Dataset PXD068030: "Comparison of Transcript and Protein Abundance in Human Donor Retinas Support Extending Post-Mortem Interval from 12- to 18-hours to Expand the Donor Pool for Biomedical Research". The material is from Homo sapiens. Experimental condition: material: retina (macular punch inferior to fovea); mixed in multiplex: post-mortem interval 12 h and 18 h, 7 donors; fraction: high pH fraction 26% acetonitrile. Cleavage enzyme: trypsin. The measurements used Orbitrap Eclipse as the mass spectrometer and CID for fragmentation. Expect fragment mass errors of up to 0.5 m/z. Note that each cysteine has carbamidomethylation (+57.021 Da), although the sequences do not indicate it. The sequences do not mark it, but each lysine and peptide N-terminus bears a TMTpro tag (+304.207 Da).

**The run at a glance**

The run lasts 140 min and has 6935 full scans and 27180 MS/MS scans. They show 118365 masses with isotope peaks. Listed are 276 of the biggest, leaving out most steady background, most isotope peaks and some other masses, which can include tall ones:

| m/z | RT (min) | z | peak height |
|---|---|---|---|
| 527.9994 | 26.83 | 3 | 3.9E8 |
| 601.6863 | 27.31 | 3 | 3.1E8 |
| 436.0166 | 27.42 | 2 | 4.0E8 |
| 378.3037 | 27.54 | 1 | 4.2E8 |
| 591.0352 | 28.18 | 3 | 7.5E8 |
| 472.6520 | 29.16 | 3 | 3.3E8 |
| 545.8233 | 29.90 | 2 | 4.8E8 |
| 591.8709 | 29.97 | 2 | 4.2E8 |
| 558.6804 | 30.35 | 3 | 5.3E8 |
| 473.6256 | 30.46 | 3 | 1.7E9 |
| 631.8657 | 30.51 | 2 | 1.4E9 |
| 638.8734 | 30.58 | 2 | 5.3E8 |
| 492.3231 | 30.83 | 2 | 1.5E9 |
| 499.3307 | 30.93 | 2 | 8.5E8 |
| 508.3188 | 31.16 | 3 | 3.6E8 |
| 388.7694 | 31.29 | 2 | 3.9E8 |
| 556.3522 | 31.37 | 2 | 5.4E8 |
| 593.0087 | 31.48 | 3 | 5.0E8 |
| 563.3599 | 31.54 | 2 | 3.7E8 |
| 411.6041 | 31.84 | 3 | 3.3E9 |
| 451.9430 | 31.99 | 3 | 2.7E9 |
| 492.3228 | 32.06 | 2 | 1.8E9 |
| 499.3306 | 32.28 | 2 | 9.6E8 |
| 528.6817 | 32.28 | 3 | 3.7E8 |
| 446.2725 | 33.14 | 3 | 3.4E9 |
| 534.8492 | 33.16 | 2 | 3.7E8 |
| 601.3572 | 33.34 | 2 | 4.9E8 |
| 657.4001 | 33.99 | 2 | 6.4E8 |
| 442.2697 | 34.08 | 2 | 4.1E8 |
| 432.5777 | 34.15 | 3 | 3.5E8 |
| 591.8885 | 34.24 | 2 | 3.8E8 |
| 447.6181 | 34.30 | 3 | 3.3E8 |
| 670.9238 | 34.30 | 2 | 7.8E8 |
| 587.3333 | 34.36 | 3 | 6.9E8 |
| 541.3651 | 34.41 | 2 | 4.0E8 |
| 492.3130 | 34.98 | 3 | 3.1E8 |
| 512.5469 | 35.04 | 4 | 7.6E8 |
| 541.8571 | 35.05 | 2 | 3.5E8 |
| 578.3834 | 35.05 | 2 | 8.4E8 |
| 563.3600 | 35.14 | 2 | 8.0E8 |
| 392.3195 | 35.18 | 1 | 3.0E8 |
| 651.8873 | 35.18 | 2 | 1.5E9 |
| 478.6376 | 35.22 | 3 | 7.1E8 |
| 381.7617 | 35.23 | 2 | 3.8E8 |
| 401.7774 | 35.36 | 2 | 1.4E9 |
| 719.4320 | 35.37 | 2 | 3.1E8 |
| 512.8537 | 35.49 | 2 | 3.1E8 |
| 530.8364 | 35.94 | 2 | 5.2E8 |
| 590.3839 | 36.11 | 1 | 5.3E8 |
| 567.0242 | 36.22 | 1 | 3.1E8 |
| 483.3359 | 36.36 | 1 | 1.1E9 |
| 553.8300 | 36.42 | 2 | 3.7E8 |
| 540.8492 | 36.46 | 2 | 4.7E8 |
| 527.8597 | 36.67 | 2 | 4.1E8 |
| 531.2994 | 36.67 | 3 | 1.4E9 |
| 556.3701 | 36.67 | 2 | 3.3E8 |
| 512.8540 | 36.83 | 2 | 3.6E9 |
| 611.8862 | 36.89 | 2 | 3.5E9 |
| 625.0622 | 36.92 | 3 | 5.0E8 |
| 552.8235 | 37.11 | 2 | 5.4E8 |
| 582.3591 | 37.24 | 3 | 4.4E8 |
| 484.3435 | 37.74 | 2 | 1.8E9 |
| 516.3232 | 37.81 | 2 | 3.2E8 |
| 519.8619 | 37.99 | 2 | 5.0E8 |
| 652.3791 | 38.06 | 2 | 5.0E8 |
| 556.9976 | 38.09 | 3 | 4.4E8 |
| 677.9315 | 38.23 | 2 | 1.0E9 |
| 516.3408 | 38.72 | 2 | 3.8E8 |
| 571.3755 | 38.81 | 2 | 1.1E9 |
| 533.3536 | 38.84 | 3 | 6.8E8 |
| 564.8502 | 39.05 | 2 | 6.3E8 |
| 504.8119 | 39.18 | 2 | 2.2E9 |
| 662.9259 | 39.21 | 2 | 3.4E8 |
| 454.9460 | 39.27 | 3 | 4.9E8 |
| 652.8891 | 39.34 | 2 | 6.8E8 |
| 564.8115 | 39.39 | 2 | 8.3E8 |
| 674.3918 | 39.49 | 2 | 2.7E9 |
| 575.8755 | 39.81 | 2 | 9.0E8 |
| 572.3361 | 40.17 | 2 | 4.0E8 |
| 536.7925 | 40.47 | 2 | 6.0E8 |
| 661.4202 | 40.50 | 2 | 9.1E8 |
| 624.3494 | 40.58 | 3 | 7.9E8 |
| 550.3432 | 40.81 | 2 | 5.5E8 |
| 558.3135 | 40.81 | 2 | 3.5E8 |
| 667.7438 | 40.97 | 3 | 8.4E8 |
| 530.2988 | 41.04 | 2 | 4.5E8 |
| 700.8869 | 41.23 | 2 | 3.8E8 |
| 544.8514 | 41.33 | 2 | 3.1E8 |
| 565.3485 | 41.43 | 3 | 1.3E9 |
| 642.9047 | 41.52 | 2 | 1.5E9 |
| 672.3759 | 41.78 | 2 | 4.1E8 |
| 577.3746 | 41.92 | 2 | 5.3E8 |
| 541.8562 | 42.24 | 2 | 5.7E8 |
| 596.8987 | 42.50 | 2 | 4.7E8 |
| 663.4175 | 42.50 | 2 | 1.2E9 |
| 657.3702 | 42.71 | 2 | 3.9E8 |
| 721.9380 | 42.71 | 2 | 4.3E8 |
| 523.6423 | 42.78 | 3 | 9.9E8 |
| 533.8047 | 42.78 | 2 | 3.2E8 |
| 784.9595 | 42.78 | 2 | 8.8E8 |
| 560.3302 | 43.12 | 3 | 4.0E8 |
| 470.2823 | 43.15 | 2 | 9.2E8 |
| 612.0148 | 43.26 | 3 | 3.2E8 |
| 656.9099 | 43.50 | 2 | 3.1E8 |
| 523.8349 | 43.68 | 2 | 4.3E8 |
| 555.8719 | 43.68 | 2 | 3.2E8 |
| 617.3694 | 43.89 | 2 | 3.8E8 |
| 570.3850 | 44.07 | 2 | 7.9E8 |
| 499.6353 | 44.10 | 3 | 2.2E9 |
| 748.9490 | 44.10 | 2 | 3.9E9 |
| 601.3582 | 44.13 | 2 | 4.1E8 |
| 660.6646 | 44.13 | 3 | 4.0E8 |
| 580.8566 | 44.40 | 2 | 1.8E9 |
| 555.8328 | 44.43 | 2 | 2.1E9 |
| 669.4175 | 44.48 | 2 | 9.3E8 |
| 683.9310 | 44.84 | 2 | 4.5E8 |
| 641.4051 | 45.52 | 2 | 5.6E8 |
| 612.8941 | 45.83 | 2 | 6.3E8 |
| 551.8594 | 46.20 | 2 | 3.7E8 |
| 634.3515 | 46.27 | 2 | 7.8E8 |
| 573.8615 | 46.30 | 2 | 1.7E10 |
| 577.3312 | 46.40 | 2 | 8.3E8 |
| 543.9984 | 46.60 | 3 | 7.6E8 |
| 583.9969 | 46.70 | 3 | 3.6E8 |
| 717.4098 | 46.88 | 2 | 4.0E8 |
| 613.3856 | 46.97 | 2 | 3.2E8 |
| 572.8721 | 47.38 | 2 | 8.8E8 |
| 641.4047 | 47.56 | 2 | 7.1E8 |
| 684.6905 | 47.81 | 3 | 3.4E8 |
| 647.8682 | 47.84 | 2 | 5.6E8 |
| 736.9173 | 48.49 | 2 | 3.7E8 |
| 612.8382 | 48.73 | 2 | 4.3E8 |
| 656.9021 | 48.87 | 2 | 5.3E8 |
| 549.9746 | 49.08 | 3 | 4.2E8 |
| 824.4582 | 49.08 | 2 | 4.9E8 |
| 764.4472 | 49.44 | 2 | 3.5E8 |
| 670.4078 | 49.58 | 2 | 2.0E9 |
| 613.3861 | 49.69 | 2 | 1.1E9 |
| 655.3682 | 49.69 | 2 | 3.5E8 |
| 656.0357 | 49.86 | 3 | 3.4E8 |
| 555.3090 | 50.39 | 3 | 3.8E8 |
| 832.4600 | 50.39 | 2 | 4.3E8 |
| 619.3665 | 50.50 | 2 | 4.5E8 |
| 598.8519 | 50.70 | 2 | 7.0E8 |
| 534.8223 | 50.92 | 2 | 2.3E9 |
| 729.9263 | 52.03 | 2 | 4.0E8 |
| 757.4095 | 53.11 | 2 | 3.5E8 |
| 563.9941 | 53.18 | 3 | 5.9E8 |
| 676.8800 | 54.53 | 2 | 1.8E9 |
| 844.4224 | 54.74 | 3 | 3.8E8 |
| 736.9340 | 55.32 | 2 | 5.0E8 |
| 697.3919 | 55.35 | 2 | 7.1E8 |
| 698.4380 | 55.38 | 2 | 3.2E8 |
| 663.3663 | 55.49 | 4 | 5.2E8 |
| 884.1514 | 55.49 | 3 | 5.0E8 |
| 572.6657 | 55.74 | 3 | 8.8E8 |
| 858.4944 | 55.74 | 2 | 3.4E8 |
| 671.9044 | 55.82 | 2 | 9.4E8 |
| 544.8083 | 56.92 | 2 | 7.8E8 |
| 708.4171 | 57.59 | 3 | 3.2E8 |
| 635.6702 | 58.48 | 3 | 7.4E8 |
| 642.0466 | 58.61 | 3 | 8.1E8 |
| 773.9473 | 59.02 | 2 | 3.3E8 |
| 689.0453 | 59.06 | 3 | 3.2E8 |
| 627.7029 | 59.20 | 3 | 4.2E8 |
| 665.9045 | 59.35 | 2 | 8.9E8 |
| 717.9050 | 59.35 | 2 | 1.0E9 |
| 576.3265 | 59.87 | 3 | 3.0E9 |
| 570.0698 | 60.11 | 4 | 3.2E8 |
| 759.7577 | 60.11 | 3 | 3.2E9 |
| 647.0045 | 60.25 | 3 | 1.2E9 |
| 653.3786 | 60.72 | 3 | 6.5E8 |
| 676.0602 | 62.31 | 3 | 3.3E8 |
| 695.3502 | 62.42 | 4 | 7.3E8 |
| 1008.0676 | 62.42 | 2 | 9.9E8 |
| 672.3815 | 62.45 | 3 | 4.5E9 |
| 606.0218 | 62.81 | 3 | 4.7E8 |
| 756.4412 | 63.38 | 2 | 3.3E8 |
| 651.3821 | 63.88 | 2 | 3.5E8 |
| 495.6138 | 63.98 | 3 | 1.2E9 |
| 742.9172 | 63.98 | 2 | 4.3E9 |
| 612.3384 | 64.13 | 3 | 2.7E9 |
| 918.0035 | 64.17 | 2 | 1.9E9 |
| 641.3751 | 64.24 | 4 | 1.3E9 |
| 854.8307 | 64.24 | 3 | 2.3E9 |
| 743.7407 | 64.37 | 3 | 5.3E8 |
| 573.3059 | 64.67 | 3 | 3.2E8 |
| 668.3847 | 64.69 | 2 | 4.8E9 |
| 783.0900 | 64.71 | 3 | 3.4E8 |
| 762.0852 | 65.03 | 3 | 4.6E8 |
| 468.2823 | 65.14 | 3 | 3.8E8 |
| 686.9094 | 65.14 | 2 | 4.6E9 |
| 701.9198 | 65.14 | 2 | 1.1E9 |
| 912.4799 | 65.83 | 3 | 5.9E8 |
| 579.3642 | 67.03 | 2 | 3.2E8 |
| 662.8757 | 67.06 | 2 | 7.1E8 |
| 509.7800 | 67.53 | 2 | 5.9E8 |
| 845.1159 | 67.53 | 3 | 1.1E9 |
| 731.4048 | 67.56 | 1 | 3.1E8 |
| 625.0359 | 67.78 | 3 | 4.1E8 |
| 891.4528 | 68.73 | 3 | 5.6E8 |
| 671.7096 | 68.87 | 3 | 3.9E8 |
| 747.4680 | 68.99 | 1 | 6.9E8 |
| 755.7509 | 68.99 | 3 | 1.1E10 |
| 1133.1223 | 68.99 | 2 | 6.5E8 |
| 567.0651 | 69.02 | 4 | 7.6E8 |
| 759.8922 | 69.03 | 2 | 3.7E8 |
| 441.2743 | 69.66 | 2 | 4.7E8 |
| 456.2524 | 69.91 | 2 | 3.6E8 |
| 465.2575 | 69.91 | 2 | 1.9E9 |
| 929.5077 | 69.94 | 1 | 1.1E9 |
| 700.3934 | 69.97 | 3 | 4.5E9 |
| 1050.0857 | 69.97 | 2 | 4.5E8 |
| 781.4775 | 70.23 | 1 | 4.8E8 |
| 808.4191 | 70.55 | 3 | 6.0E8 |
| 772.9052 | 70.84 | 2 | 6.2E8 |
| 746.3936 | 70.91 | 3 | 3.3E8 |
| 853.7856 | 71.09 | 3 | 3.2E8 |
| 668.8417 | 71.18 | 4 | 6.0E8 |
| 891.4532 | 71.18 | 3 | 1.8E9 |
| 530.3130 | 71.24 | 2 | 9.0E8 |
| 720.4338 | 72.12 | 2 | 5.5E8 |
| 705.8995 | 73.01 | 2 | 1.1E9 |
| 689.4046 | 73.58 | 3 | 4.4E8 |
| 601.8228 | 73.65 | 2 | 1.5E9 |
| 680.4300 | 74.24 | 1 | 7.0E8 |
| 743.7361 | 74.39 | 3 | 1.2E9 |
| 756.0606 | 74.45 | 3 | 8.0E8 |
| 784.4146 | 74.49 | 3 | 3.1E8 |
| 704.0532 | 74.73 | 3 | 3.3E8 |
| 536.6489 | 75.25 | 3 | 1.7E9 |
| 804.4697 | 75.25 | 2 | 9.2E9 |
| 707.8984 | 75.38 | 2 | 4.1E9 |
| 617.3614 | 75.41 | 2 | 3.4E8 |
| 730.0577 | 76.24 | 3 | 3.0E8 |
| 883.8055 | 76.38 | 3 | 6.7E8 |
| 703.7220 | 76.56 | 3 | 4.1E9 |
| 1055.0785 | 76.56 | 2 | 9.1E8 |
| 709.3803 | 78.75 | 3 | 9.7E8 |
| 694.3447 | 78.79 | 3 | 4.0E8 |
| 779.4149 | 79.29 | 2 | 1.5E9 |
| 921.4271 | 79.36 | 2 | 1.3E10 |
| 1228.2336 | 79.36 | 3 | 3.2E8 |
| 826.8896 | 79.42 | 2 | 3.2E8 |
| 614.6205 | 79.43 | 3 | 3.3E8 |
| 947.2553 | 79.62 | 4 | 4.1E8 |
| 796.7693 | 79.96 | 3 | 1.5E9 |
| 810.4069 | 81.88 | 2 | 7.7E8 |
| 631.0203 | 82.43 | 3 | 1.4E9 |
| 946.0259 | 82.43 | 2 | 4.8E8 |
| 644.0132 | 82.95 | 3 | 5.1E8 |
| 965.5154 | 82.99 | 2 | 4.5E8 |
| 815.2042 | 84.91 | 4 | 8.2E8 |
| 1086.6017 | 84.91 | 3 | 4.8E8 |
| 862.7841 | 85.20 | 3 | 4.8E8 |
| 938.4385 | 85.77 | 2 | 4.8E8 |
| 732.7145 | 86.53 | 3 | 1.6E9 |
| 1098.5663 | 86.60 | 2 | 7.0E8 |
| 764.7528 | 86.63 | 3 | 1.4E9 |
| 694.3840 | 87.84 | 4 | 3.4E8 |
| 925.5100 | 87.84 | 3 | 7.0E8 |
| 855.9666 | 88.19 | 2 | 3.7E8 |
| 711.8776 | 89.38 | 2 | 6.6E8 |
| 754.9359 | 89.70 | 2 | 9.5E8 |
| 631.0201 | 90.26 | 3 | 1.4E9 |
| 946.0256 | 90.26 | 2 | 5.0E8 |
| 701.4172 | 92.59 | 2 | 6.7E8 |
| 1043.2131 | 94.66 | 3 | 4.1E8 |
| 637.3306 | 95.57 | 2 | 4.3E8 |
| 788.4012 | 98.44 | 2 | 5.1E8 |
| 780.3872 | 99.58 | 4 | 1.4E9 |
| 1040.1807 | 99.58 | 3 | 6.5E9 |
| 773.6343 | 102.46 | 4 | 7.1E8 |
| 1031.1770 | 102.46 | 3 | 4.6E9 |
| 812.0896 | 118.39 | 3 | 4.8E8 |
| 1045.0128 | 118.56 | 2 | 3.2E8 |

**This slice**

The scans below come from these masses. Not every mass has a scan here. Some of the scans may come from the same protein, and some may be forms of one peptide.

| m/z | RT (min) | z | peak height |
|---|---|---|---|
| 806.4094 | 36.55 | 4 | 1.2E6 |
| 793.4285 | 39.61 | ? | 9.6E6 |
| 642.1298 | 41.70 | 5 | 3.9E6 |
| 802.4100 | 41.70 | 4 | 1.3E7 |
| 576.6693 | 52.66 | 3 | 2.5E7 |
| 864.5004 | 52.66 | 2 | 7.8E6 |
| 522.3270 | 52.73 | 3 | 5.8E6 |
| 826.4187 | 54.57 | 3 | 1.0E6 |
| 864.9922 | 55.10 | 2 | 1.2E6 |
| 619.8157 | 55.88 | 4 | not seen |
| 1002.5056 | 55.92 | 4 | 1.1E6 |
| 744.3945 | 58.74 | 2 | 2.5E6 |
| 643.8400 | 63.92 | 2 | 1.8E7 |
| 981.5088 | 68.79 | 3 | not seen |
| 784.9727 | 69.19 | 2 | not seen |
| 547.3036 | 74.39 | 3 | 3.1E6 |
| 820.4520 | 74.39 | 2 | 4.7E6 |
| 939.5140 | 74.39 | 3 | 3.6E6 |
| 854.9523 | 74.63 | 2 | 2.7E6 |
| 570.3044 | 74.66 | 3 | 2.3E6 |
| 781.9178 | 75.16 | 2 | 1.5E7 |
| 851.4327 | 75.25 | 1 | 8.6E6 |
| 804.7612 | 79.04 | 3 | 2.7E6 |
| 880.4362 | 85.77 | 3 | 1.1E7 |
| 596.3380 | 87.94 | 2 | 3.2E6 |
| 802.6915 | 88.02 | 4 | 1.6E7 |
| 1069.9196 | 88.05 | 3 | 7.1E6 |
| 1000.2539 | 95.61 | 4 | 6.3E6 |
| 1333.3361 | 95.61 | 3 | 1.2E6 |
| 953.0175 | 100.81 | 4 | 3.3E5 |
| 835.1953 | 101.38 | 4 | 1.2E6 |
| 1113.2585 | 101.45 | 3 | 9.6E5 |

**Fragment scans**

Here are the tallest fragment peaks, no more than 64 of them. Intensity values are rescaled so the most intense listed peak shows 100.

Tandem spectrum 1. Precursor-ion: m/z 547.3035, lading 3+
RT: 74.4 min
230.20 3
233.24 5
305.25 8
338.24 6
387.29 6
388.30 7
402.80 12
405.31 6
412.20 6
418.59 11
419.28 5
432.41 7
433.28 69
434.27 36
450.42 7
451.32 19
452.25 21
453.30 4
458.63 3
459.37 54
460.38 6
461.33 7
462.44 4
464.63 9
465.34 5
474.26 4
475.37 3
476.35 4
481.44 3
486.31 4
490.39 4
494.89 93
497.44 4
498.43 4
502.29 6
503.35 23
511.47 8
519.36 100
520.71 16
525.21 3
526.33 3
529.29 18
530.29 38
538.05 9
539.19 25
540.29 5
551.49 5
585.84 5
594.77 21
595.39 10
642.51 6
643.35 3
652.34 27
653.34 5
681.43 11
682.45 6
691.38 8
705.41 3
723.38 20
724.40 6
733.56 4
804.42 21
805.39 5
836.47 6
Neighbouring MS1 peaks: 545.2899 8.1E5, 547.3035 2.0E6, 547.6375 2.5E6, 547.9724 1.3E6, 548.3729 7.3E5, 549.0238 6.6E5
Assignment: AEDAIIALSNYR
Confidence: probable
Also possible: n/a
Identified fragments: {"y2+": 338.24, "b5++": 402.80, "y7++": 418.59, "y3+": 452.25, "y3+ iso1": 453.30, "b6++": 459.37, "b7++": 494.89, "y4+": 539.19, "y4+ iso1": 540.29, "b9++": 594.77, "y5+": 652.34, "y5+ iso1": 653.34, "b4+": 691.38, "y6+": 723.38, "b5+": 804.42, "b5+ iso1": 805.39, "y7+": 836.47}

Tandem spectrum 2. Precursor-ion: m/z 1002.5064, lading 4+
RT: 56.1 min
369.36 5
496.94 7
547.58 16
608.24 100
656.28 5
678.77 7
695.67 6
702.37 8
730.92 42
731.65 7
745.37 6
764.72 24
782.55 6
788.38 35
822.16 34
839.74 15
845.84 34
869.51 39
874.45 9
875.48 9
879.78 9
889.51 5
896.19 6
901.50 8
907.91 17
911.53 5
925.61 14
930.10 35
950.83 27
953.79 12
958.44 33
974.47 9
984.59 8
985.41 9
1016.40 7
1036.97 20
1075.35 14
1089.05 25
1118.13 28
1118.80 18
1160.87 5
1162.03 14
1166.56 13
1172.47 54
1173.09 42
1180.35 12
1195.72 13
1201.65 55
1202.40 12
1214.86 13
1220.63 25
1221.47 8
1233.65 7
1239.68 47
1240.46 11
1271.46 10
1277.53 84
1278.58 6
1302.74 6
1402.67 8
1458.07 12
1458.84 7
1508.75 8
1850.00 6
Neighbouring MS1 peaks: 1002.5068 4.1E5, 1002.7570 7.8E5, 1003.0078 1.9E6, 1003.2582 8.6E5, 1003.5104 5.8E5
Assignment: KSPATPQAKPDGVTATAADEEEDEYSGGLC
Confidence: confident
Also possible: n/a
Identified fragments: {"b1++": 369.36, "b4++": 496.94, "b5++": 547.58, "y6+": 656.28, "b8++": 695.67, "b15+++": 788.38, "b16+++": 822.16, "b17+++": 845.84, "b18+++": 869.51, "b19+++": 907.91, "b9++": 911.53, "b20+++": 950.83, "b22+++ or b12-H2O++": 1036.97, "b24+++": 1118.13, "b25+++": 1172.47, "b15-H2O++ or b15-NH3++": 1173.09, "b26+++": 1201.65, "b27+++": 1220.63, "b28+++": 1239.68, "y12+": 1402.67, "y25++": 1458.07}

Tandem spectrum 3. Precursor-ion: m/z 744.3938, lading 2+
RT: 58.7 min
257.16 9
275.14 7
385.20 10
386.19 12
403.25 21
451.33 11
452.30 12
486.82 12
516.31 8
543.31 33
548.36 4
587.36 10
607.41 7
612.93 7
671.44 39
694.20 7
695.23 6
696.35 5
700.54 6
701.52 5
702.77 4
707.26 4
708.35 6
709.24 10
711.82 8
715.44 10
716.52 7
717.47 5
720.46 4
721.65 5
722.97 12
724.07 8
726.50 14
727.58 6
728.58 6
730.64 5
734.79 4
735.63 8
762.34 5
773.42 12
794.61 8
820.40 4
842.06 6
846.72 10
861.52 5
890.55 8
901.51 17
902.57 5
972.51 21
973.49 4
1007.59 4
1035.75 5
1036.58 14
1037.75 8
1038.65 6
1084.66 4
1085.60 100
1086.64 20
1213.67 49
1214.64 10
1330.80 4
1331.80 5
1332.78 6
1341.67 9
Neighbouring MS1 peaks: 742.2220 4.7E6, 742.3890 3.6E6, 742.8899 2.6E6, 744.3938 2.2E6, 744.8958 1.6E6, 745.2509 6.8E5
Assignment: FTGYQAIQQQ
Confidence: confident
Also possible: n/a
Identified fragments: {"y2-H2O+": 257.16, "y2+": 275.14, "y3-H2O+": 385.20, "y3-NH3+": 386.19, "y3+": 403.25, "b1+": 452.30, "y4+": 516.31, "y5+": 587.36, "y6+": 715.44, "prec-H2O++": 735.63, "b4+": 773.42, "y7-NH3+": 861.52, "b5+": 901.51, "b5+ iso1": 902.57, "b6+": 972.51, "b6+ iso1": 973.49, "y9+": 1036.58, "y9+ iso1": 1037.75, "b7+": 1085.60, "b7+ iso1": 1086.64, "b8+": 1213.67, "b8+ iso1": 1214.64, "b9+": 1341.67}

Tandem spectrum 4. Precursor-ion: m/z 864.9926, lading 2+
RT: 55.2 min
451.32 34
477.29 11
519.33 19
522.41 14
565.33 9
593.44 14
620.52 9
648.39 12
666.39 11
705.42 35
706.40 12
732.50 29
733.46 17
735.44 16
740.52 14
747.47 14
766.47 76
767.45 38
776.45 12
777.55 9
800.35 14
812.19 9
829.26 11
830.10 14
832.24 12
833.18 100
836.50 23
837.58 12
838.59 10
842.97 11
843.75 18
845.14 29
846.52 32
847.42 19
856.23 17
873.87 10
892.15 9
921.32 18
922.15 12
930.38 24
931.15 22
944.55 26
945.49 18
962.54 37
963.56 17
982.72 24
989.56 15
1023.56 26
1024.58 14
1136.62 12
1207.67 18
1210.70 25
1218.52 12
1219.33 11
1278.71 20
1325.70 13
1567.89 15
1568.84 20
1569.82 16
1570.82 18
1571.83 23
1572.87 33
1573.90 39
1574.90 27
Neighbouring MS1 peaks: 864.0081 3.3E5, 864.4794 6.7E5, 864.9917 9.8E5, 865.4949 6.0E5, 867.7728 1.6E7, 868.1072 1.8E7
Assignment: VN[+0.9840]EVNQFAAK
Confidence: confident
Also possible: n/a
Identified fragments: {"y1+": 451.32, "b2+": 519.33, "y2+": 522.41, "y3+": 593.44, "b3+": 648.39, "y4+": 740.52, "b4+": 747.47, "prec-H2O++": 856.23, "y6+": 982.72, "b6+": 989.56, "b7+": 1136.62, "b8+": 1207.67, "y8+": 1210.70, "b9+": 1278.71, "y9+": 1325.70}

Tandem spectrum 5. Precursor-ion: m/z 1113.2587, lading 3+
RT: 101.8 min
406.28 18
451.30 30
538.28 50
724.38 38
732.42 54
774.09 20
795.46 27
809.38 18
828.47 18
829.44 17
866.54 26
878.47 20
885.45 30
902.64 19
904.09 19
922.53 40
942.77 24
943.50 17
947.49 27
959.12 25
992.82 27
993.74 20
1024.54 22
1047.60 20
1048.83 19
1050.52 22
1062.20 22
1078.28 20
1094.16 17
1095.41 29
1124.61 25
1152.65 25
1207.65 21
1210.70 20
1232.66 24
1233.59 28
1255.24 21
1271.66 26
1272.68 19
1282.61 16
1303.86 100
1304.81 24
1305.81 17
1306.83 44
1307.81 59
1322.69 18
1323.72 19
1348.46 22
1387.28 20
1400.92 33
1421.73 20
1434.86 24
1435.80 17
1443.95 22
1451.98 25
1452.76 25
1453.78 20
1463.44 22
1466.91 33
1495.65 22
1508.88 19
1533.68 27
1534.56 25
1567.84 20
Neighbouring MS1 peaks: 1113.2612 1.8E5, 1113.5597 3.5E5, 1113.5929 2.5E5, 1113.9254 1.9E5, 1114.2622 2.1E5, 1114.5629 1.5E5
Assignment: TPTQPPPEPGDLPTIEEALQIIHSAEPR
Confidence: probable
Also possible: n/a
Identified fragments: {"b1+": 406.28, "b4+": 732.42, "y7+": 809.38, "y16++": 902.64, "y8+": 922.53, "y17++": 959.12, "y9+": 1050.52, "a8+": 1124.61, "b8+": 1152.65, "b9-NH3+": 1232.66, "y23++": 1255.24, "y24++": 1303.86, "b10+": 1306.83, "b11+": 1421.73, "y27++": 1466.91, "b26++": 1533.68}

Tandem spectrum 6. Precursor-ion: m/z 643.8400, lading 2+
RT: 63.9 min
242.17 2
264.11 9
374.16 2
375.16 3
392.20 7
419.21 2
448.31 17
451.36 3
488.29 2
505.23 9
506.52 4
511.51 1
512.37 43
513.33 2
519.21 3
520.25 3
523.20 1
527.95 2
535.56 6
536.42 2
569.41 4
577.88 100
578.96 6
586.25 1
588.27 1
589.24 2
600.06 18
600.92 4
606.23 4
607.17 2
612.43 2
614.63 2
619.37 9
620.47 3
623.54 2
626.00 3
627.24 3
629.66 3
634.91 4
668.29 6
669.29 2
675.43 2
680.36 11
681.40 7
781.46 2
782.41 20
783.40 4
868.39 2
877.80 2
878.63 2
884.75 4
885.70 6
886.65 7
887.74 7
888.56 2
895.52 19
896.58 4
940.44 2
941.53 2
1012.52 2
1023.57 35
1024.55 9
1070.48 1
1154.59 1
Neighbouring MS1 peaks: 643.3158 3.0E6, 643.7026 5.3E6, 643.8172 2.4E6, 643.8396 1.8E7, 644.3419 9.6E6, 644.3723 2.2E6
Assignment: NTVYLQMN
Confidence: confident
Also possible: n/a
Identified fragments: {"y2+": 264.11, "y3-H2O+": 374.16, "y3-NH3+": 375.16, "y3+": 392.20, "y4+": 505.23, "b3+": 619.37, "b3+ iso1": 620.47, "prec-H2O++": 634.91, "y5+": 668.29, "y5+ iso1": 669.29, "b4+": 782.41, "b4+ iso1": 783.40, "b5+": 895.52, "b5+ iso1": 896.58, "b6+": 1023.57, "b6+ iso1": 1024.55, "b7+": 1154.59}

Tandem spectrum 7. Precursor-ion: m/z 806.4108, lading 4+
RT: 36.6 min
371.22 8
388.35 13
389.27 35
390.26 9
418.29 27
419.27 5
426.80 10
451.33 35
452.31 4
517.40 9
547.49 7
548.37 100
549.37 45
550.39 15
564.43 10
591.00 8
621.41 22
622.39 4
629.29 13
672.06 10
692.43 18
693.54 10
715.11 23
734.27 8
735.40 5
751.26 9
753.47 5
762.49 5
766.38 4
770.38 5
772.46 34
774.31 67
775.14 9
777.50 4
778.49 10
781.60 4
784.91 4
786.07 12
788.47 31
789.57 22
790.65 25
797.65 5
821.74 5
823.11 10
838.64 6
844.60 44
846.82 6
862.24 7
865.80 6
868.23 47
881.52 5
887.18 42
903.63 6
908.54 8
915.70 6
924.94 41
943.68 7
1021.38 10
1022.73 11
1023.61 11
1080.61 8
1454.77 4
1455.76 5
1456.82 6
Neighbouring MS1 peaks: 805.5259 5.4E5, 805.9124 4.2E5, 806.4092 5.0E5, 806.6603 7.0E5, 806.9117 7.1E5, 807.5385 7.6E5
Assignment: KDQGGYTM[+15.9949]HQDQEGDTDAGLK
Confidence: confident
Also possible: n/a
Identified fragments: {"b2++": 426.80, "y1+": 451.33, "y1+ iso1": 452.31, "y2+": 564.43, "y3+": 621.41, "y3+ iso1": 622.39, "b6++ or b11+++": 629.29, "b12+++": 672.06, "y4+": 692.43, "y4+ iso1": 693.54, "b13+++": 715.11, "b14+++": 734.27, "b8++": 753.47, "b15+++": 772.46, "y12++ or y5-NH3+": 790.65, "b17+++": 844.60, "b18+++": 868.23, "b19+++": 887.18, "y6+": 908.54, "b20+++": 924.94, "b11++": 943.68, "y8+": 1080.61}

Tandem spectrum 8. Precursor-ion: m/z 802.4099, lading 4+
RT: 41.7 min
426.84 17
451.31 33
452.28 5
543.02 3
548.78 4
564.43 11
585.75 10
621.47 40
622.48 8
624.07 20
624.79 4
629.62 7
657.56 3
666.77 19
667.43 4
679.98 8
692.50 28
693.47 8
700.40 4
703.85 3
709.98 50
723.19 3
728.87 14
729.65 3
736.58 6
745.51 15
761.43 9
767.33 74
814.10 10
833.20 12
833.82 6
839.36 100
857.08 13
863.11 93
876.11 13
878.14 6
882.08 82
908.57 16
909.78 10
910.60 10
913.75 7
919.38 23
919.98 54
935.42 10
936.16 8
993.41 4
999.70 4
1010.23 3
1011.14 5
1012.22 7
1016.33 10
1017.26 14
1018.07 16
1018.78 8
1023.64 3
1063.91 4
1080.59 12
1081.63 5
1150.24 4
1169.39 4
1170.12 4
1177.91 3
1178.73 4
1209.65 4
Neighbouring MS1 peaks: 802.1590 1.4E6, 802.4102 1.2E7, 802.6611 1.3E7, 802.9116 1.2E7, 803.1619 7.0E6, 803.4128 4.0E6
Compared with scan 7, the neutral mass is about 16.00 Da lighter. Shared peaks include that scan's b2++, y1+, y2+, y3+, y4+, y6+ and y8+. Moved by the same mass, divided by the ion's charge: scan 7's b8++ to 745.51, b11++ to 935.42, b12+++ to 666.77, b13+++ to 709.98, b14+++ to 728.87.
Assignment: KDQGGYTMHQDQEGDTDAGLK
Confidence: confident
Also possible: n/a
Identified fragments: {"b2++": 426.84, "y1+": 451.31, "y1+ iso1": 452.28, "y2+": 564.43, "b10+++": 585.75, "y3+": 621.47, "y3+ iso1": 622.48, "b11+++": 624.07, "b12+++": 666.77, "b7++": 679.98, "y4+": 692.50, "y4+ iso1": 693.47, "b13+++": 709.98, "b14+++": 728.87, "b8++": 745.51, "b15+++": 767.33, "b9++": 814.10, "b17+++": 839.36, "b18+++": 863.11, "b10++": 878.14, "b19+++": 882.08, "y6+": 908.57, "b11++": 935.42, "b12++": 999.70, "y7+": 1023.64, "y8+": 1080.59, "y8+ iso1": 1081.63, "b15++": 1150.24, "y9+": 1209.65}

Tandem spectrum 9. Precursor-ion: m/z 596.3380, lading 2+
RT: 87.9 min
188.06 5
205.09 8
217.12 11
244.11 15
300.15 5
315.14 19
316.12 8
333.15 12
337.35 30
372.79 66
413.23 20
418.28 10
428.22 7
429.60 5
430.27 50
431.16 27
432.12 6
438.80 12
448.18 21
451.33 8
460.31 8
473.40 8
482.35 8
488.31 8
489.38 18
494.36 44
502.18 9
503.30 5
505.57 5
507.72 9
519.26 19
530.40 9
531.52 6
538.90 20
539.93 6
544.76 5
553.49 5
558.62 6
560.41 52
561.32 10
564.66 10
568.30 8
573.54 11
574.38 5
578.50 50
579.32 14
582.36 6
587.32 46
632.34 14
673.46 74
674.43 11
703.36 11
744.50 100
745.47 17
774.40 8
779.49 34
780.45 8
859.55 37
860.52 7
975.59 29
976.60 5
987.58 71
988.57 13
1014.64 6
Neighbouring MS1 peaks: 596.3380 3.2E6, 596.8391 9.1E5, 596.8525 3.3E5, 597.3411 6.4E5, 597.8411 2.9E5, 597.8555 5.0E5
Assignment: LAALADQW
Confidence: confident
Also possible: n/a
Identified fragments: {"y1-NH3+": 188.06, "y1+": 205.09, "y2-H2O+": 315.14, "y2+": 333.15, "b1+": 418.28, "y3+": 448.18, "b2+": 489.38, "y4-NH3+": 502.18, "y4+": 519.26, "b3+": 560.41, "b3+ iso1": 561.32, "prec-H2O++": 587.32, "y5+": 632.34, "b4+": 673.46, "b4+ iso1": 674.43, "y6+": 703.36, "b5+": 744.50, "b5+ iso1": 745.47, "y7+": 774.40, "b6+": 859.55, "b6+ iso1": 860.52, "b7+": 987.58, "b7+ iso1": 988.57}

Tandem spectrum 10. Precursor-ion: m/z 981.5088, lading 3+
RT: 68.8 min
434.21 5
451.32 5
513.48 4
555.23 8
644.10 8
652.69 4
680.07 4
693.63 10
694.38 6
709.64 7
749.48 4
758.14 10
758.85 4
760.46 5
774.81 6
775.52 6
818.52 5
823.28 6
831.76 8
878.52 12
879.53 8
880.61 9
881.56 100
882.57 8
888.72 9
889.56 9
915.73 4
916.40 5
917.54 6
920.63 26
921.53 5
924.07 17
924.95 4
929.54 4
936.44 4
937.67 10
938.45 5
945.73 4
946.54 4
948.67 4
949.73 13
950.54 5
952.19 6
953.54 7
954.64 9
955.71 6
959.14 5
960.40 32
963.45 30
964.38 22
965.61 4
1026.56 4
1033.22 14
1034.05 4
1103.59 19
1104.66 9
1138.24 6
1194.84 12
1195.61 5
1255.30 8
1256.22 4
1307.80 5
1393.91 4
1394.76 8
Assignment: EPGPPGLSHQLMSGM[+15.9949]PGAPLLPEGPR
Confidence: probable
Also possible: n/a
Identified fragments: {"b1+": 434.21, "y5+": 555.23, "b13++": 818.52, "y8+": 878.52, "y8+ iso1": 879.53, "b15++": 920.63, "y9+": 949.73, "y9+ iso1": 950.54, "b16-H2O++ or b16-NH3++": 960.40, "b18++": 1033.22, "y11+": 1103.59, "y11+ iso1": 1104.66, "b20++": 1138.24, "b21++": 1194.84, "y25++": 1255.30, "y14+": 1394.76}

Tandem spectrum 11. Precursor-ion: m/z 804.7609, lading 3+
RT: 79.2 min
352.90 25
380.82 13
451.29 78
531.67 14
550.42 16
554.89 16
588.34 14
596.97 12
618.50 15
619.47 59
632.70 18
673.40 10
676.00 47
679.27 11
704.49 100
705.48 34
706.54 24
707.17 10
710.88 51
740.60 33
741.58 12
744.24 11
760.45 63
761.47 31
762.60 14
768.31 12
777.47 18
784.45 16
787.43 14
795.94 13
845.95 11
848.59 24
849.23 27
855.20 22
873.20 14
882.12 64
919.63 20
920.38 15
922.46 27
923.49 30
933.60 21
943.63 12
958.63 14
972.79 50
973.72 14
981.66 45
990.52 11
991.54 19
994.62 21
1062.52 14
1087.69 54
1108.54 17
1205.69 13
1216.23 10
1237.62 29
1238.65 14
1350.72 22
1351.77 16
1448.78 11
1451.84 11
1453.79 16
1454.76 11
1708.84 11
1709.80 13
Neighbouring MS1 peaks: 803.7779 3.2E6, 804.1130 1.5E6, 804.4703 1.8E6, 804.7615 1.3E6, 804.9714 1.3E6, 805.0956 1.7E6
Assignment: GFNEGLWEIENN[+0.9840]PGVK
Confidence: possible
Also possible: GFNEGLWEIEN[+0.9840]NPGVK, possible
Same sequence; the site is what is uncertain.
Identified fragments (best match): {"y4++": 352.90, "y1+": 451.29, "y2+": 550.42, "y8++": 588.34, "b8++": 619.47, "b9++": 676.00, "y4+": 704.49, "y4+ iso1": 705.48, "b10++": 740.60, "b12-H2O++": 845.95, "b12++": 855.20, "b6+": 922.46, "y6+": 933.60, "y14-H2O++": 943.63, "b15-H2O++": 972.79, "b15++": 981.66, "y7+": 1062.52, "b7+": 1108.54, "b8+": 1237.62, "b8+ iso1": 1238.65, "b9+": 1350.72, "b9+ iso1": 1351.77, "b12+": 1708.84, "b12+ iso1": 1709.80}

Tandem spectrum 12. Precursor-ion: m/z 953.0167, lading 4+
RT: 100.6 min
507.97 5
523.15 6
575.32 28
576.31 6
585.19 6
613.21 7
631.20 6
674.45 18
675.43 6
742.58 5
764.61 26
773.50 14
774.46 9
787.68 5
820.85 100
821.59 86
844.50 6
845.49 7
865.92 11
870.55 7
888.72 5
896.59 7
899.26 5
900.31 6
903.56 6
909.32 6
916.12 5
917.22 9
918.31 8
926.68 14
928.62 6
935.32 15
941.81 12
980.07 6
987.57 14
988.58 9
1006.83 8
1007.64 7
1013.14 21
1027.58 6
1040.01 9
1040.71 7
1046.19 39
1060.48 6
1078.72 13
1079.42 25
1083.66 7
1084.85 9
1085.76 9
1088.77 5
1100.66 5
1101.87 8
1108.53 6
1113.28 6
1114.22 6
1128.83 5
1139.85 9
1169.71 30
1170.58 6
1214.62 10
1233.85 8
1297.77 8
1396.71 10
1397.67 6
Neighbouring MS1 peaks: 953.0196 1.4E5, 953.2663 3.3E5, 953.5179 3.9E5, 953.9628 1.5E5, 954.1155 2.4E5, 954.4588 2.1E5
Assignment: YNKPSETVIPESVDGLQENLDVVVSLAER
Confidence: confident
Also possible: n/a
Identified fragments: {"b3++": 507.97, "y5+": 575.32, "y5+ iso1": 576.31, "y6+": 674.45, "y6+ iso1": 675.43, "b8++": 764.61, "y7+": 773.50, "y15++": 821.59, "y17++": 928.62, "y9+": 987.57, "y9+ iso1": 988.58, "b14++": 1084.85, "y10+": 1100.66, "b15++": 1113.28, "b16++": 1169.71, "y11+": 1214.62, "b17++": 1233.85}

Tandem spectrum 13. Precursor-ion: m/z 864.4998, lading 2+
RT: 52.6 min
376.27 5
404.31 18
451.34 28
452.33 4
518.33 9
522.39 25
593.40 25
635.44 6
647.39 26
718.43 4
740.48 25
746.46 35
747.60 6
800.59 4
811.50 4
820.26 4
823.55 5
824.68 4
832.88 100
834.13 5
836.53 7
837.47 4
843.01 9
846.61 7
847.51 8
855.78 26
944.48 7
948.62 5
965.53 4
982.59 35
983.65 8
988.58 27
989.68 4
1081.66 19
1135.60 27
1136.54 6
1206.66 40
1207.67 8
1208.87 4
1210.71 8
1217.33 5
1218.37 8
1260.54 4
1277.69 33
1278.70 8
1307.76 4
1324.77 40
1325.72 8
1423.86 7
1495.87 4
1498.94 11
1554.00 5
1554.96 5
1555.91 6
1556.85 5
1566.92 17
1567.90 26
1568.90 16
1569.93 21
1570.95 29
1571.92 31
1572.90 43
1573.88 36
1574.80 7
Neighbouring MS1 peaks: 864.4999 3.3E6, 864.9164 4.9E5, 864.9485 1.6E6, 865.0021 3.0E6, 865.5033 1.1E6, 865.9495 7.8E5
Against scan 4, the neutral mass is about 0.99 Da lighter. The peaks in common include scan 4's y1+, y2+, y3+, y4+, y6+ and y8+.
Assignment: VNEVNQFAAK
Confidence: confident
Also possible: n/a
Identified fragments: {"a1+": 376.27, "b1+": 404.31, "y1+": 451.34, "y1+ iso1": 452.33, "b2+": 518.33, "y2+": 522.39, "y3+": 593.40, "b3+": 647.39, "a4+": 718.43, "y4+": 740.48, "b4+": 746.46, "b4+ iso1": 747.60, "prec-H2O++": 855.78, "y6-NH3+": 965.53, "y6+": 982.59, "y6+ iso1": 983.65, "b6+": 988.58, "b6+ iso1": 989.68, "y7+": 1081.66, "b7+": 1135.60, "b7+ iso1": 1136.54, "b8+": 1206.66, "b8+ iso1": 1207.67, "y8+": 1210.71, "b9+": 1277.69, "b9+ iso1": 1278.70, "y9-NH3+": 1307.76, "y9+": 1324.77, "y9+ iso1": 1325.72}

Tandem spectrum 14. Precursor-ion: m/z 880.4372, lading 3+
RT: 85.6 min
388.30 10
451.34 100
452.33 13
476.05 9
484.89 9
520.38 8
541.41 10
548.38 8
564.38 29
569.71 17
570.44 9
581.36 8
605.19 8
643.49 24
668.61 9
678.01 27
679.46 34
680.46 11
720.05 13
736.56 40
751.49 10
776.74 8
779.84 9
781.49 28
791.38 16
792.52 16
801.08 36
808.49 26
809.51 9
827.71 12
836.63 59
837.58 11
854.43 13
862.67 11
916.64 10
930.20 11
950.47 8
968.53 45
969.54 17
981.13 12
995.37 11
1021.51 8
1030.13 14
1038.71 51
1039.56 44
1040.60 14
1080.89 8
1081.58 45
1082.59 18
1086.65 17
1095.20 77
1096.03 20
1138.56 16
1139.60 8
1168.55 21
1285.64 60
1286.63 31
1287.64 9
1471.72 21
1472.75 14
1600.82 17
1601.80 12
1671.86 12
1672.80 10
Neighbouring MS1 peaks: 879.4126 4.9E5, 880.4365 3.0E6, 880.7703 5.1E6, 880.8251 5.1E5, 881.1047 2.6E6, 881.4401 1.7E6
Assignment: EFSGENLGFWEACEDLK
Confidence: confident
Also possible: n/a
Identified fragments: {"y1+": 451.34, "y1+ iso1": 452.33, "y5++ or b6++": 484.89, "y6++": 520.38, "b7++": 541.41, "y2+": 564.38, "b8++": 569.71, "b2+": 581.36, "b9++": 643.49, "y8++": 678.01, "y3+": 679.46, "y3+ iso1": 680.46, "b10++": 736.56, "y9++": 751.49, "y10++": 779.84, "b11++": 801.08, "y4+": 808.49, "y4+ iso1": 809.51, "y11++ or b12++": 836.63, "b5+": 854.43, "b13++": 916.64, "b6-H2O+ or y5-H2O+": 950.47, "y5+": 968.53, "y5+ iso1": 969.54, "b14++": 981.13, "y15++": 1030.13, "b15++": 1038.71, "y6+": 1039.56, "y6+ iso1": 1040.60, "b7+": 1081.58, "b7+ iso1": 1082.59, "b16++": 1095.20, "b8+": 1138.56, "b8+ iso1": 1139.60, "y7+": 1168.55, "b9+": 1285.64, "b9+ iso1": 1286.63, "b10+": 1471.72, "b10+ iso1": 1472.75, "b11+": 1600.82, "b11+ iso1": 1601.80, "y11+ or b12+": 1671.86}

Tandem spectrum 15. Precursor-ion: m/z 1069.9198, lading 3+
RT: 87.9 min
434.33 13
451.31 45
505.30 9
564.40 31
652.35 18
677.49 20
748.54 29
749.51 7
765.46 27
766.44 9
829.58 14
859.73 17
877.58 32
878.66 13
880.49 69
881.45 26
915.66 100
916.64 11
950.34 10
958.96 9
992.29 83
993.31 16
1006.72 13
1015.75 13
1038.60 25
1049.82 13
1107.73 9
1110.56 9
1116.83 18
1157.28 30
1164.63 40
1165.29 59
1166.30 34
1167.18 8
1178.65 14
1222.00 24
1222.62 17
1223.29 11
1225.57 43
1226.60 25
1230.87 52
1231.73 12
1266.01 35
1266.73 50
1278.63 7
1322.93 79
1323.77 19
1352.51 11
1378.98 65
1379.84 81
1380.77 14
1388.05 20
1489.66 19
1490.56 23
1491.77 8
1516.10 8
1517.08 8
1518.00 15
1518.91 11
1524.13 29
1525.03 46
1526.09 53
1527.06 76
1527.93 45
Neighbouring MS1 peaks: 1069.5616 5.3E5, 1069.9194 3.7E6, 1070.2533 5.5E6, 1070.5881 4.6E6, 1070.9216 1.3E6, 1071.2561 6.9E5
Assignment: EAFLN[+0.9840]TEDKGDSLDSVEALIK
Confidence: confident
Also possible: n/a
Identified fragments: {"b1+ or y1-NH3+": 434.33, "y1+": 451.31, "b2+": 505.30, "y2+": 564.40, "b3+": 652.35, "y3+": 677.49, "y4+": 748.54, "y4+ iso1": 749.51, "b4+": 765.46, "b4+ iso1": 766.44, "b9++": 829.58, "y5+": 877.58, "y5+ iso1": 878.66, "b5+": 880.49, "b5+ iso1": 881.45, "b11++": 915.66, "b12++": 958.96, "y13++": 992.29, "b13-H2O++": 1006.72, "b13++": 1015.75, "y14++": 1049.82, "b15-H2O++": 1107.73, "b7+": 1110.56, "b15++": 1116.83, "b16-H2O++": 1157.28, "y16++": 1164.63, "y8+": 1178.65, "b8+": 1225.57, "b8+ iso1": 1226.60, "b17++": 1230.87, "b18++": 1266.01, "y18++": 1278.63, "b19++": 1322.93, "y19++": 1352.51, "y20++": 1388.05}

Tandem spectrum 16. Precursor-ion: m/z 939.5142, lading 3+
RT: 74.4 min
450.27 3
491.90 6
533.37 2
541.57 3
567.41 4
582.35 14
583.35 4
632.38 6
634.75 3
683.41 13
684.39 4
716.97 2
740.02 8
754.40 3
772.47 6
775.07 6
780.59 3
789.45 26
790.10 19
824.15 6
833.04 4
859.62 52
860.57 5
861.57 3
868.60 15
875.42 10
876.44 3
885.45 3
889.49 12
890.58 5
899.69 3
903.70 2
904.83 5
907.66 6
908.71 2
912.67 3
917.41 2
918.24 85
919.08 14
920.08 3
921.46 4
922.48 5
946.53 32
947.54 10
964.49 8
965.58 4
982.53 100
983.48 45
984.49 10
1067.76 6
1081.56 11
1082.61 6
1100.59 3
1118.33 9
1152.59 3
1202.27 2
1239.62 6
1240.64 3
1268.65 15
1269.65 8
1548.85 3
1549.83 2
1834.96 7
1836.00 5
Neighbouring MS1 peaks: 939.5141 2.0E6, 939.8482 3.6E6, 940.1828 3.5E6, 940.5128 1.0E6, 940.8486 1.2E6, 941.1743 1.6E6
Assignment: LAQEEAPGPAPLVSAVPMATPAPAAR
Confidence: probable
Also possible: n/a
Identified fragments: {"y10++": 491.90, "y6+": 582.35, "y6+ iso1": 583.35, "y7+": 683.41, "y7+ iso1": 684.39, "b12++": 740.02, "y8+": 754.40, "y16++": 775.07, "b13-H2O++": 780.59, "b13++": 789.45, "b14-H2O++": 824.15, "b14++": 833.04, "b15++": 868.60, "b5+": 875.42, "b5+ iso1": 876.44, "y9+": 885.45, "b16++": 918.24, "b6+": 946.53, "b6+ iso1": 947.54, "y10-H2O+": 964.49, "y10+": 982.53, "y10+ iso1": 983.48, "b19++": 1067.76, "y11+": 1081.56, "b20++": 1118.33, "y12+": 1152.59, "b22++": 1202.27, "y13+": 1239.62, "b10+": 1268.65, "b10+ iso1": 1269.65, "y16+": 1548.85, "y16+ iso1": 1549.83, "b16+": 1834.96, "b16+ iso1": 1836.00}

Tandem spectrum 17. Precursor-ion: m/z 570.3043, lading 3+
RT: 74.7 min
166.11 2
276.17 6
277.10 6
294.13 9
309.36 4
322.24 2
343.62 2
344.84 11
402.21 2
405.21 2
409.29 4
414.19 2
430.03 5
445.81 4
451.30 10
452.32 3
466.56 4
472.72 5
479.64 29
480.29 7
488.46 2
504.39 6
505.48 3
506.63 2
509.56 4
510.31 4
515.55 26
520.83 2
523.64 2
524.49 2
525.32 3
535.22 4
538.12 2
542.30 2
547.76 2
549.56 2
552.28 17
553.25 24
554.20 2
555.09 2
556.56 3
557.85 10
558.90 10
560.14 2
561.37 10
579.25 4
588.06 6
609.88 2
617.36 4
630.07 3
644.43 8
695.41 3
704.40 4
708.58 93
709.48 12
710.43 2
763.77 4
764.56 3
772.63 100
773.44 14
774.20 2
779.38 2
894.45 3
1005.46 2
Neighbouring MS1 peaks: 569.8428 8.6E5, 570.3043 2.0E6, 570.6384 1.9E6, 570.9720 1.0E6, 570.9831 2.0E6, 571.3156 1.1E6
Assignment: AQLADSFHLQQF
Confidence: confident
Also possible: n/a
Identified fragments: {"y1+": 166.11, "y2-H2O+": 276.17, "y2+": 294.13, "b4++": 344.84, "y3-NH3+": 405.21, "b2+": 504.39, "y4+": 535.22, "b3+": 617.36, "b9++": 644.43, "b10++": 708.58, "b11++": 772.63}

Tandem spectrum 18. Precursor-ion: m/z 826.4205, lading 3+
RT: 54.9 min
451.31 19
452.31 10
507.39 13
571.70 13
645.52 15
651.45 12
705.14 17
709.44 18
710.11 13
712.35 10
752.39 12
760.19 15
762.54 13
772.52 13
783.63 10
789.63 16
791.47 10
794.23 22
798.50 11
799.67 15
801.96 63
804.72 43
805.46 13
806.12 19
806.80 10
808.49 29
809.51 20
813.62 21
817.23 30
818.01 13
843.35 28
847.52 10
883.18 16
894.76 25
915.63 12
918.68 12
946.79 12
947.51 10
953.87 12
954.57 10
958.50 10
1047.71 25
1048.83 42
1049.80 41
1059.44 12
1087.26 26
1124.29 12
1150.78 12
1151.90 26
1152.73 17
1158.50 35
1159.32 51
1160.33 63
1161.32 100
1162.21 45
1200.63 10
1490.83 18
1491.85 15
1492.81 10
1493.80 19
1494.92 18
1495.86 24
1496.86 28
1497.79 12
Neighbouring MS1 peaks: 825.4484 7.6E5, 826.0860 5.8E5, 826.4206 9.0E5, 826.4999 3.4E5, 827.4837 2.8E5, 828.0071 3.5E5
Assignment: KFEEFQTDMAAHEER at M+1
Confidence: confident
Also possible: n/a
Identified fragments: {"b3++": 507.39, "b5++": 645.52, "a1+ or b6++": 709.44, "y6+": 712.35, "b7++": 760.19, "b8-H2O++": 808.49, "b8++": 817.23, "y7+": 843.35, "b9++": 883.18, "b10++": 918.68, "b11++": 953.87, "y8+": 958.50, "y9+": 1059.44, "b13++": 1087.26, "b14++": 1151.90}

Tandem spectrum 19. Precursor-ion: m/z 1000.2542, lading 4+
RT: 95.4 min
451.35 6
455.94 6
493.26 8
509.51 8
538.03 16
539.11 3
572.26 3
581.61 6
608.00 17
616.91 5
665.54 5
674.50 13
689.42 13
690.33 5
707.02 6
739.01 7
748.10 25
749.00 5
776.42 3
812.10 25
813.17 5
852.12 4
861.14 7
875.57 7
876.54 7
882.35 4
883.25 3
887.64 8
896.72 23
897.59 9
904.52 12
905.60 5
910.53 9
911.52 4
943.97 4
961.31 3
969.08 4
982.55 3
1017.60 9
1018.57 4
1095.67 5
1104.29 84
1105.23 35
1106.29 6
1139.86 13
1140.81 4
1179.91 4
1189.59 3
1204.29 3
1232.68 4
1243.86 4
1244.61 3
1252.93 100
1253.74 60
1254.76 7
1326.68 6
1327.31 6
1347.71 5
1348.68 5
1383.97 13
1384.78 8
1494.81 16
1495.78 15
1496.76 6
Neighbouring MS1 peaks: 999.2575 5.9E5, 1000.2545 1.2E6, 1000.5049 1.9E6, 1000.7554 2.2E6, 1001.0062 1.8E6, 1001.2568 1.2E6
Assignment: STPVSQLGSADFPEAPDPFQPLGADSGDPFQSK
Confidence: confident
Also possible: n/a
Identified fragments: {"y1+": 451.35, "y5++": 455.94, "b2+": 493.26, "b7++": 509.51, "b8++": 538.03, "b11++": 674.50, "b4+": 689.42, "b4+ iso1": 690.33, "y11++": 707.02, "b12++": 748.10, "b5+": 776.42, "y13++": 812.10, "b15++": 896.72, "b6+": 904.52, "b6+ iso1": 905.60, "y5+": 910.53, "y5+ iso1": 911.52, "b7+": 1017.60, "b7+ iso1": 1018.57, "y18++": 1104.29, "y19++": 1139.86, "y20++": 1204.29, "b10+": 1232.68, "y21++": 1252.93, "b11+": 1347.71, "b24-H2O++": 1348.68, "y23++": 1383.97, "b12+": 1494.81, "b12+ iso1": 1495.78}

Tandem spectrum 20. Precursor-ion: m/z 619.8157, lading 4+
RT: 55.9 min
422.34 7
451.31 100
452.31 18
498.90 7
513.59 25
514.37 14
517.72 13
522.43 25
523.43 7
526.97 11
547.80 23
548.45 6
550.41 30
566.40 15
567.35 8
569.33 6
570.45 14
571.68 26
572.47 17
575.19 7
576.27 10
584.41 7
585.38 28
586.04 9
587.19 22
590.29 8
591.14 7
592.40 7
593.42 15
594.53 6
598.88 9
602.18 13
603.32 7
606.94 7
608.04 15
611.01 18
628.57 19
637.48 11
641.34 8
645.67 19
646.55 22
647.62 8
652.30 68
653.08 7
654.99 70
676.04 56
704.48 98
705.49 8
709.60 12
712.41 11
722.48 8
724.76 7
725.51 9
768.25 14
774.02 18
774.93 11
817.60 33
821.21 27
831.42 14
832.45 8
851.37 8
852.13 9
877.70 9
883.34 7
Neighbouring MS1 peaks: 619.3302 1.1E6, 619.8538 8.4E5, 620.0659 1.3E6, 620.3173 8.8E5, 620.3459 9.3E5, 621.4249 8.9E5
Assignment: KFEEFQTDMAAHEER
Confidence: probable
Also possible: n/a
Identified fragments: {"y7++": 422.34, "y4+": 570.45, "y5+": 641.34, "b6++ or a1+": 709.60, "y6+": 712.41, "b8++": 817.60}

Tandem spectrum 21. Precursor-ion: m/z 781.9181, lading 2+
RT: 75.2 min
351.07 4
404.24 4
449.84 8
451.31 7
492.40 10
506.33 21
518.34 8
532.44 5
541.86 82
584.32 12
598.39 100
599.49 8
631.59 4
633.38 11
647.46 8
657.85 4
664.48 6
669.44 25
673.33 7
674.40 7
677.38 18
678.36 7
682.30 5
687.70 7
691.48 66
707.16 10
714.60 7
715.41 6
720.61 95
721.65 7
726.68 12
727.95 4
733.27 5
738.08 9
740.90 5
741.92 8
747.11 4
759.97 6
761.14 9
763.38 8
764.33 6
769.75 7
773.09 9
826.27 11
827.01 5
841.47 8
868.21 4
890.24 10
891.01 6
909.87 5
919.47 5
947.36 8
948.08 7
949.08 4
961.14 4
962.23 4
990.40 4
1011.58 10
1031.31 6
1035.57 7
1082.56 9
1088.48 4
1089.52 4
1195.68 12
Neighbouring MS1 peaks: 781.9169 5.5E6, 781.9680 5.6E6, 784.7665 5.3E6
Assignment: NLHGDGIALWY
Confidence: probable
Also possible: NLHGDGLAIWY, unlikely
The sequence fits with Ile and with Leu.
Identified fragments (best match): {"b7++": 506.33, "b2+": 532.44, "b8++": 541.86, "b9++": 598.39, "b3+": 669.44, "b10++": 691.48, "prec-H2O++": 773.09, "b5+": 841.47, "b7+": 1011.58, "b8+": 1082.56, "b9+": 1195.68}

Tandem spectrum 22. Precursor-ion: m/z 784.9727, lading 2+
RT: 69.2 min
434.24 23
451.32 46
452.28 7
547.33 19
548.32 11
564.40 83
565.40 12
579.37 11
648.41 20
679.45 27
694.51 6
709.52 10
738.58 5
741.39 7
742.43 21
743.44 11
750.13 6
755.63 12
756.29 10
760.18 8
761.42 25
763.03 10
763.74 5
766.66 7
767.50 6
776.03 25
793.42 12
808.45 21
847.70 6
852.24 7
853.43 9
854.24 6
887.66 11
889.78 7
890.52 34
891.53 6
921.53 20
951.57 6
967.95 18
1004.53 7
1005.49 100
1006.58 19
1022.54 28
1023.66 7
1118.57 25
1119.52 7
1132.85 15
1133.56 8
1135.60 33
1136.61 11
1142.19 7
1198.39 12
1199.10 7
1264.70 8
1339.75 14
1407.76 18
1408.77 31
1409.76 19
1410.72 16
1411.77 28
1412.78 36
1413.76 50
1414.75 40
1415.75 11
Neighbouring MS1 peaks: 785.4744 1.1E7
Assignment: ELTLEDLK
Confidence: confident
Also possible: n/a
Identified fragments: {"b1+": 434.24, "y1+": 451.32, "y1+ iso1": 452.28, "b2+": 547.33, "y2+": 564.40, "y2+ iso1": 565.40, "b3+": 648.41, "y3+": 679.45, "b4+": 761.42, "prec-H2O++": 776.03, "y4+": 808.45, "b5+": 890.52, "b5+ iso1": 891.53, "y5+": 921.53, "y6-H2O+": 1004.53, "b6+": 1005.49, "b6+ iso1": 1006.58, "y6+": 1022.54, "y6+ iso1": 1023.66, "b7+": 1118.57, "b7+ iso1": 1119.52, "y7+": 1135.60, "y7+ iso1": 1136.61}

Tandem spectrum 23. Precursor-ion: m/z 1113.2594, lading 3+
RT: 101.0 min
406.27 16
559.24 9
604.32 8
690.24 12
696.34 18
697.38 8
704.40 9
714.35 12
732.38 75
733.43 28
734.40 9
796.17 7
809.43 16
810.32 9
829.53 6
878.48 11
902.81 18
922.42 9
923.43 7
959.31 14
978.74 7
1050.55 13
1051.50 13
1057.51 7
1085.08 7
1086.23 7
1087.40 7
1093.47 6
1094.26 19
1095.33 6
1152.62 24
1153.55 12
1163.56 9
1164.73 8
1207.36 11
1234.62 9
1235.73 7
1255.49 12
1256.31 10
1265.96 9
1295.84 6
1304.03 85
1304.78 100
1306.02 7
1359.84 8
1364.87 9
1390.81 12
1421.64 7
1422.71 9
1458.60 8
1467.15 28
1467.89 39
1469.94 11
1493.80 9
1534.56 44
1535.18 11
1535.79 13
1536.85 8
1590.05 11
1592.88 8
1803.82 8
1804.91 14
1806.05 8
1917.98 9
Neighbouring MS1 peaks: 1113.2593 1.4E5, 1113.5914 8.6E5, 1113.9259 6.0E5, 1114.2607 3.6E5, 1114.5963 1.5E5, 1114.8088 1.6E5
The same precursor as scan 5. Recurring here: scan 5's y7+, y8+, y9+, y16++, y17++, y23++, y24++ and y27++.
Assignment: TPTQPPPEPGDLPTIEEALQIIHSAEPR
Confidence: confident
Also possible: n/a
Identified fragments: {"b1+": 406.27, "y5+": 559.24, "b3+": 604.32, "y6+": 696.34, "y6+ iso1": 697.38, "a4+": 704.40, "b4-H2O+": 714.35, "b4+": 732.38, "b4+ iso1": 733.43, "y7+": 809.43, "y7+ iso1": 810.32, "b5+": 829.53, "y16++": 902.81, "y8+": 922.42, "y17++": 959.31, "y9+": 1050.55, "y20++": 1093.47, "b8+": 1152.62, "b8+ iso1": 1153.55, "y10+": 1163.56, "y10+ iso1": 1164.73, "y11+": 1234.62, "y11+ iso1": 1235.73, "y23++": 1255.49, "y24++": 1304.03, "b11+": 1421.64, "y27++": 1467.15, "y16+": 1803.82}

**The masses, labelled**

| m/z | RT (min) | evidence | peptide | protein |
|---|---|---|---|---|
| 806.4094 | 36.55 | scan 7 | KDQGGYTM[+15.9949]HQDQEGDTDAGLK | MAPT |
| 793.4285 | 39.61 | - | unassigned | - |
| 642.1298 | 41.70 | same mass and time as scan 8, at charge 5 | KDQGGYTMHQDQEGDTDAGLK | MAPT |
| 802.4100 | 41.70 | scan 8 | KDQGGYTMHQDQEGDTDAGLK | MAPT |
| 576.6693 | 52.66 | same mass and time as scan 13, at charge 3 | VNEVNQFAAK | SPTAN1 |
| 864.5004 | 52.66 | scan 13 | VNEVNQFAAK | SPTAN1 |
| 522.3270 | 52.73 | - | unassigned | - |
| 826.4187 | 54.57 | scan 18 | KFEEFQTDMAAHEER at M+1 | SPTAN1 |
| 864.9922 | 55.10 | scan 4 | VN[+0.9840]EVNQFAAK | SPTAN1 |
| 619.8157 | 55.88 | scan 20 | KFEEFQTDMAAHEER | SPTAN1 |
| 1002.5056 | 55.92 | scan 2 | KSPATPQAKPDGVTATAADEEEDEYSGGLC | NAPG |
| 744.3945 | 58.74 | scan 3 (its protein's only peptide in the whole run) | FTGYQAIQQQ | HDGFL3 (rests on one peptide) |
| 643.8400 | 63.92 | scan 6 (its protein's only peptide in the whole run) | NTVYLQMN | Immunoglobulin alpha-2 heavy chain (P0DOX2) (rests on one peptide) |
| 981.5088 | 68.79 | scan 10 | EPGPPGLSHQLMSGM[+15.9949]PGAPLLPEGPR | MAPT |
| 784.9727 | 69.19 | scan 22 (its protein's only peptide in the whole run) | ELTLEDLK | CD14 (rests on one peptide) |
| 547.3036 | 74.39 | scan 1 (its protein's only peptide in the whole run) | AEDAIIALSNYR | MTMR3 (rests on one peptide) |
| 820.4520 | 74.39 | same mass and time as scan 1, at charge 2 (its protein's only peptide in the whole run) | AEDAIIALSNYR | MTMR3 (rests on one peptide) |
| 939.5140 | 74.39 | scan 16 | LAQEEAPGPAPLVSAVPMATPAPAAR | CAMSAP3 |
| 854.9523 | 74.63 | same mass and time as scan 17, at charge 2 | AQLADSFHLQQF | SPTAN1 |
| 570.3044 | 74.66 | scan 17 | AQLADSFHLQQF | SPTAN1 |
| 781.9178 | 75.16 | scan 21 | NLHGDGIALWY | LMAN2 (or a close relative) |
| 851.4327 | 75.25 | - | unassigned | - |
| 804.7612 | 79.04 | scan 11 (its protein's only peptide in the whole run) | GFNEGLWEIENN[+0.9840]PGVK (site uncertain) | HDGFL3 (rests on one peptide) |
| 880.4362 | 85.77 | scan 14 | EFSGENLGFWEACEDLK | RGS9 |
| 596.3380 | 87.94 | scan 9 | LAALADQW | SPTAN1 |
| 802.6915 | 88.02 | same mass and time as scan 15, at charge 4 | EAFLN[+0.9840]TEDKGDSLDSVEALIK | SPTAN1 |
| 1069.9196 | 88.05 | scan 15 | EAFLN[+0.9840]TEDKGDSLDSVEALIK | SPTAN1 |
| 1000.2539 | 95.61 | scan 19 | STPVSQLGSADFPEAPDPFQPLGADSGDPFQSK | EPS15L1 |
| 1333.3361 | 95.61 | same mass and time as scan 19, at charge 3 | STPVSQLGSADFPEAPDPFQPLGADSGDPFQSK | EPS15L1 |
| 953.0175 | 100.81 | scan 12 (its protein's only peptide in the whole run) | YNKPSETVIPESVDGLQENLDVVVSLAER | CDC16 (rests on one peptide) |
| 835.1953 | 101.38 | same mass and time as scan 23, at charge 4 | TPTQPPPEPGDLPTIEEALQIIHSAEPR | CAMSAP3 |
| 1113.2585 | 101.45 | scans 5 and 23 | TPTQPPPEPGDLPTIEEALQIIHSAEPR | CAMSAP3 |

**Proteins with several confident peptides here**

- Scans 3 and 11: 2 peptides of Hepatoma-derived growth factor-related protein 3 (HDGFL3, Q9Y3E1). These scans cover residues 80-105 of its 203 residues.
- Scans 4, 9, 13, 15, 17, 18 and 20: 5 peptides of Spectrin alpha chain, non-erythrocytic 1 (SPTAN1, Q13813). These scans cover residues 190-214, 567-578, 1465-1485 and 1633-1640 of its 2472 residues.
- Scans 5, 16 and 23: 2 peptides of Calmodulin-regulated spectrin-associated protein 3 (CAMSAP3, Q9P1Y5). These scans cover residues 445-472 and 938-963 of its 1249 residues.
- Scans 7, 8 and 10: 2 peptides of Microtubule-associated protein tau (MAPT, P10636). These scans cover residues 24-44 and 139-164 of its 758 residues.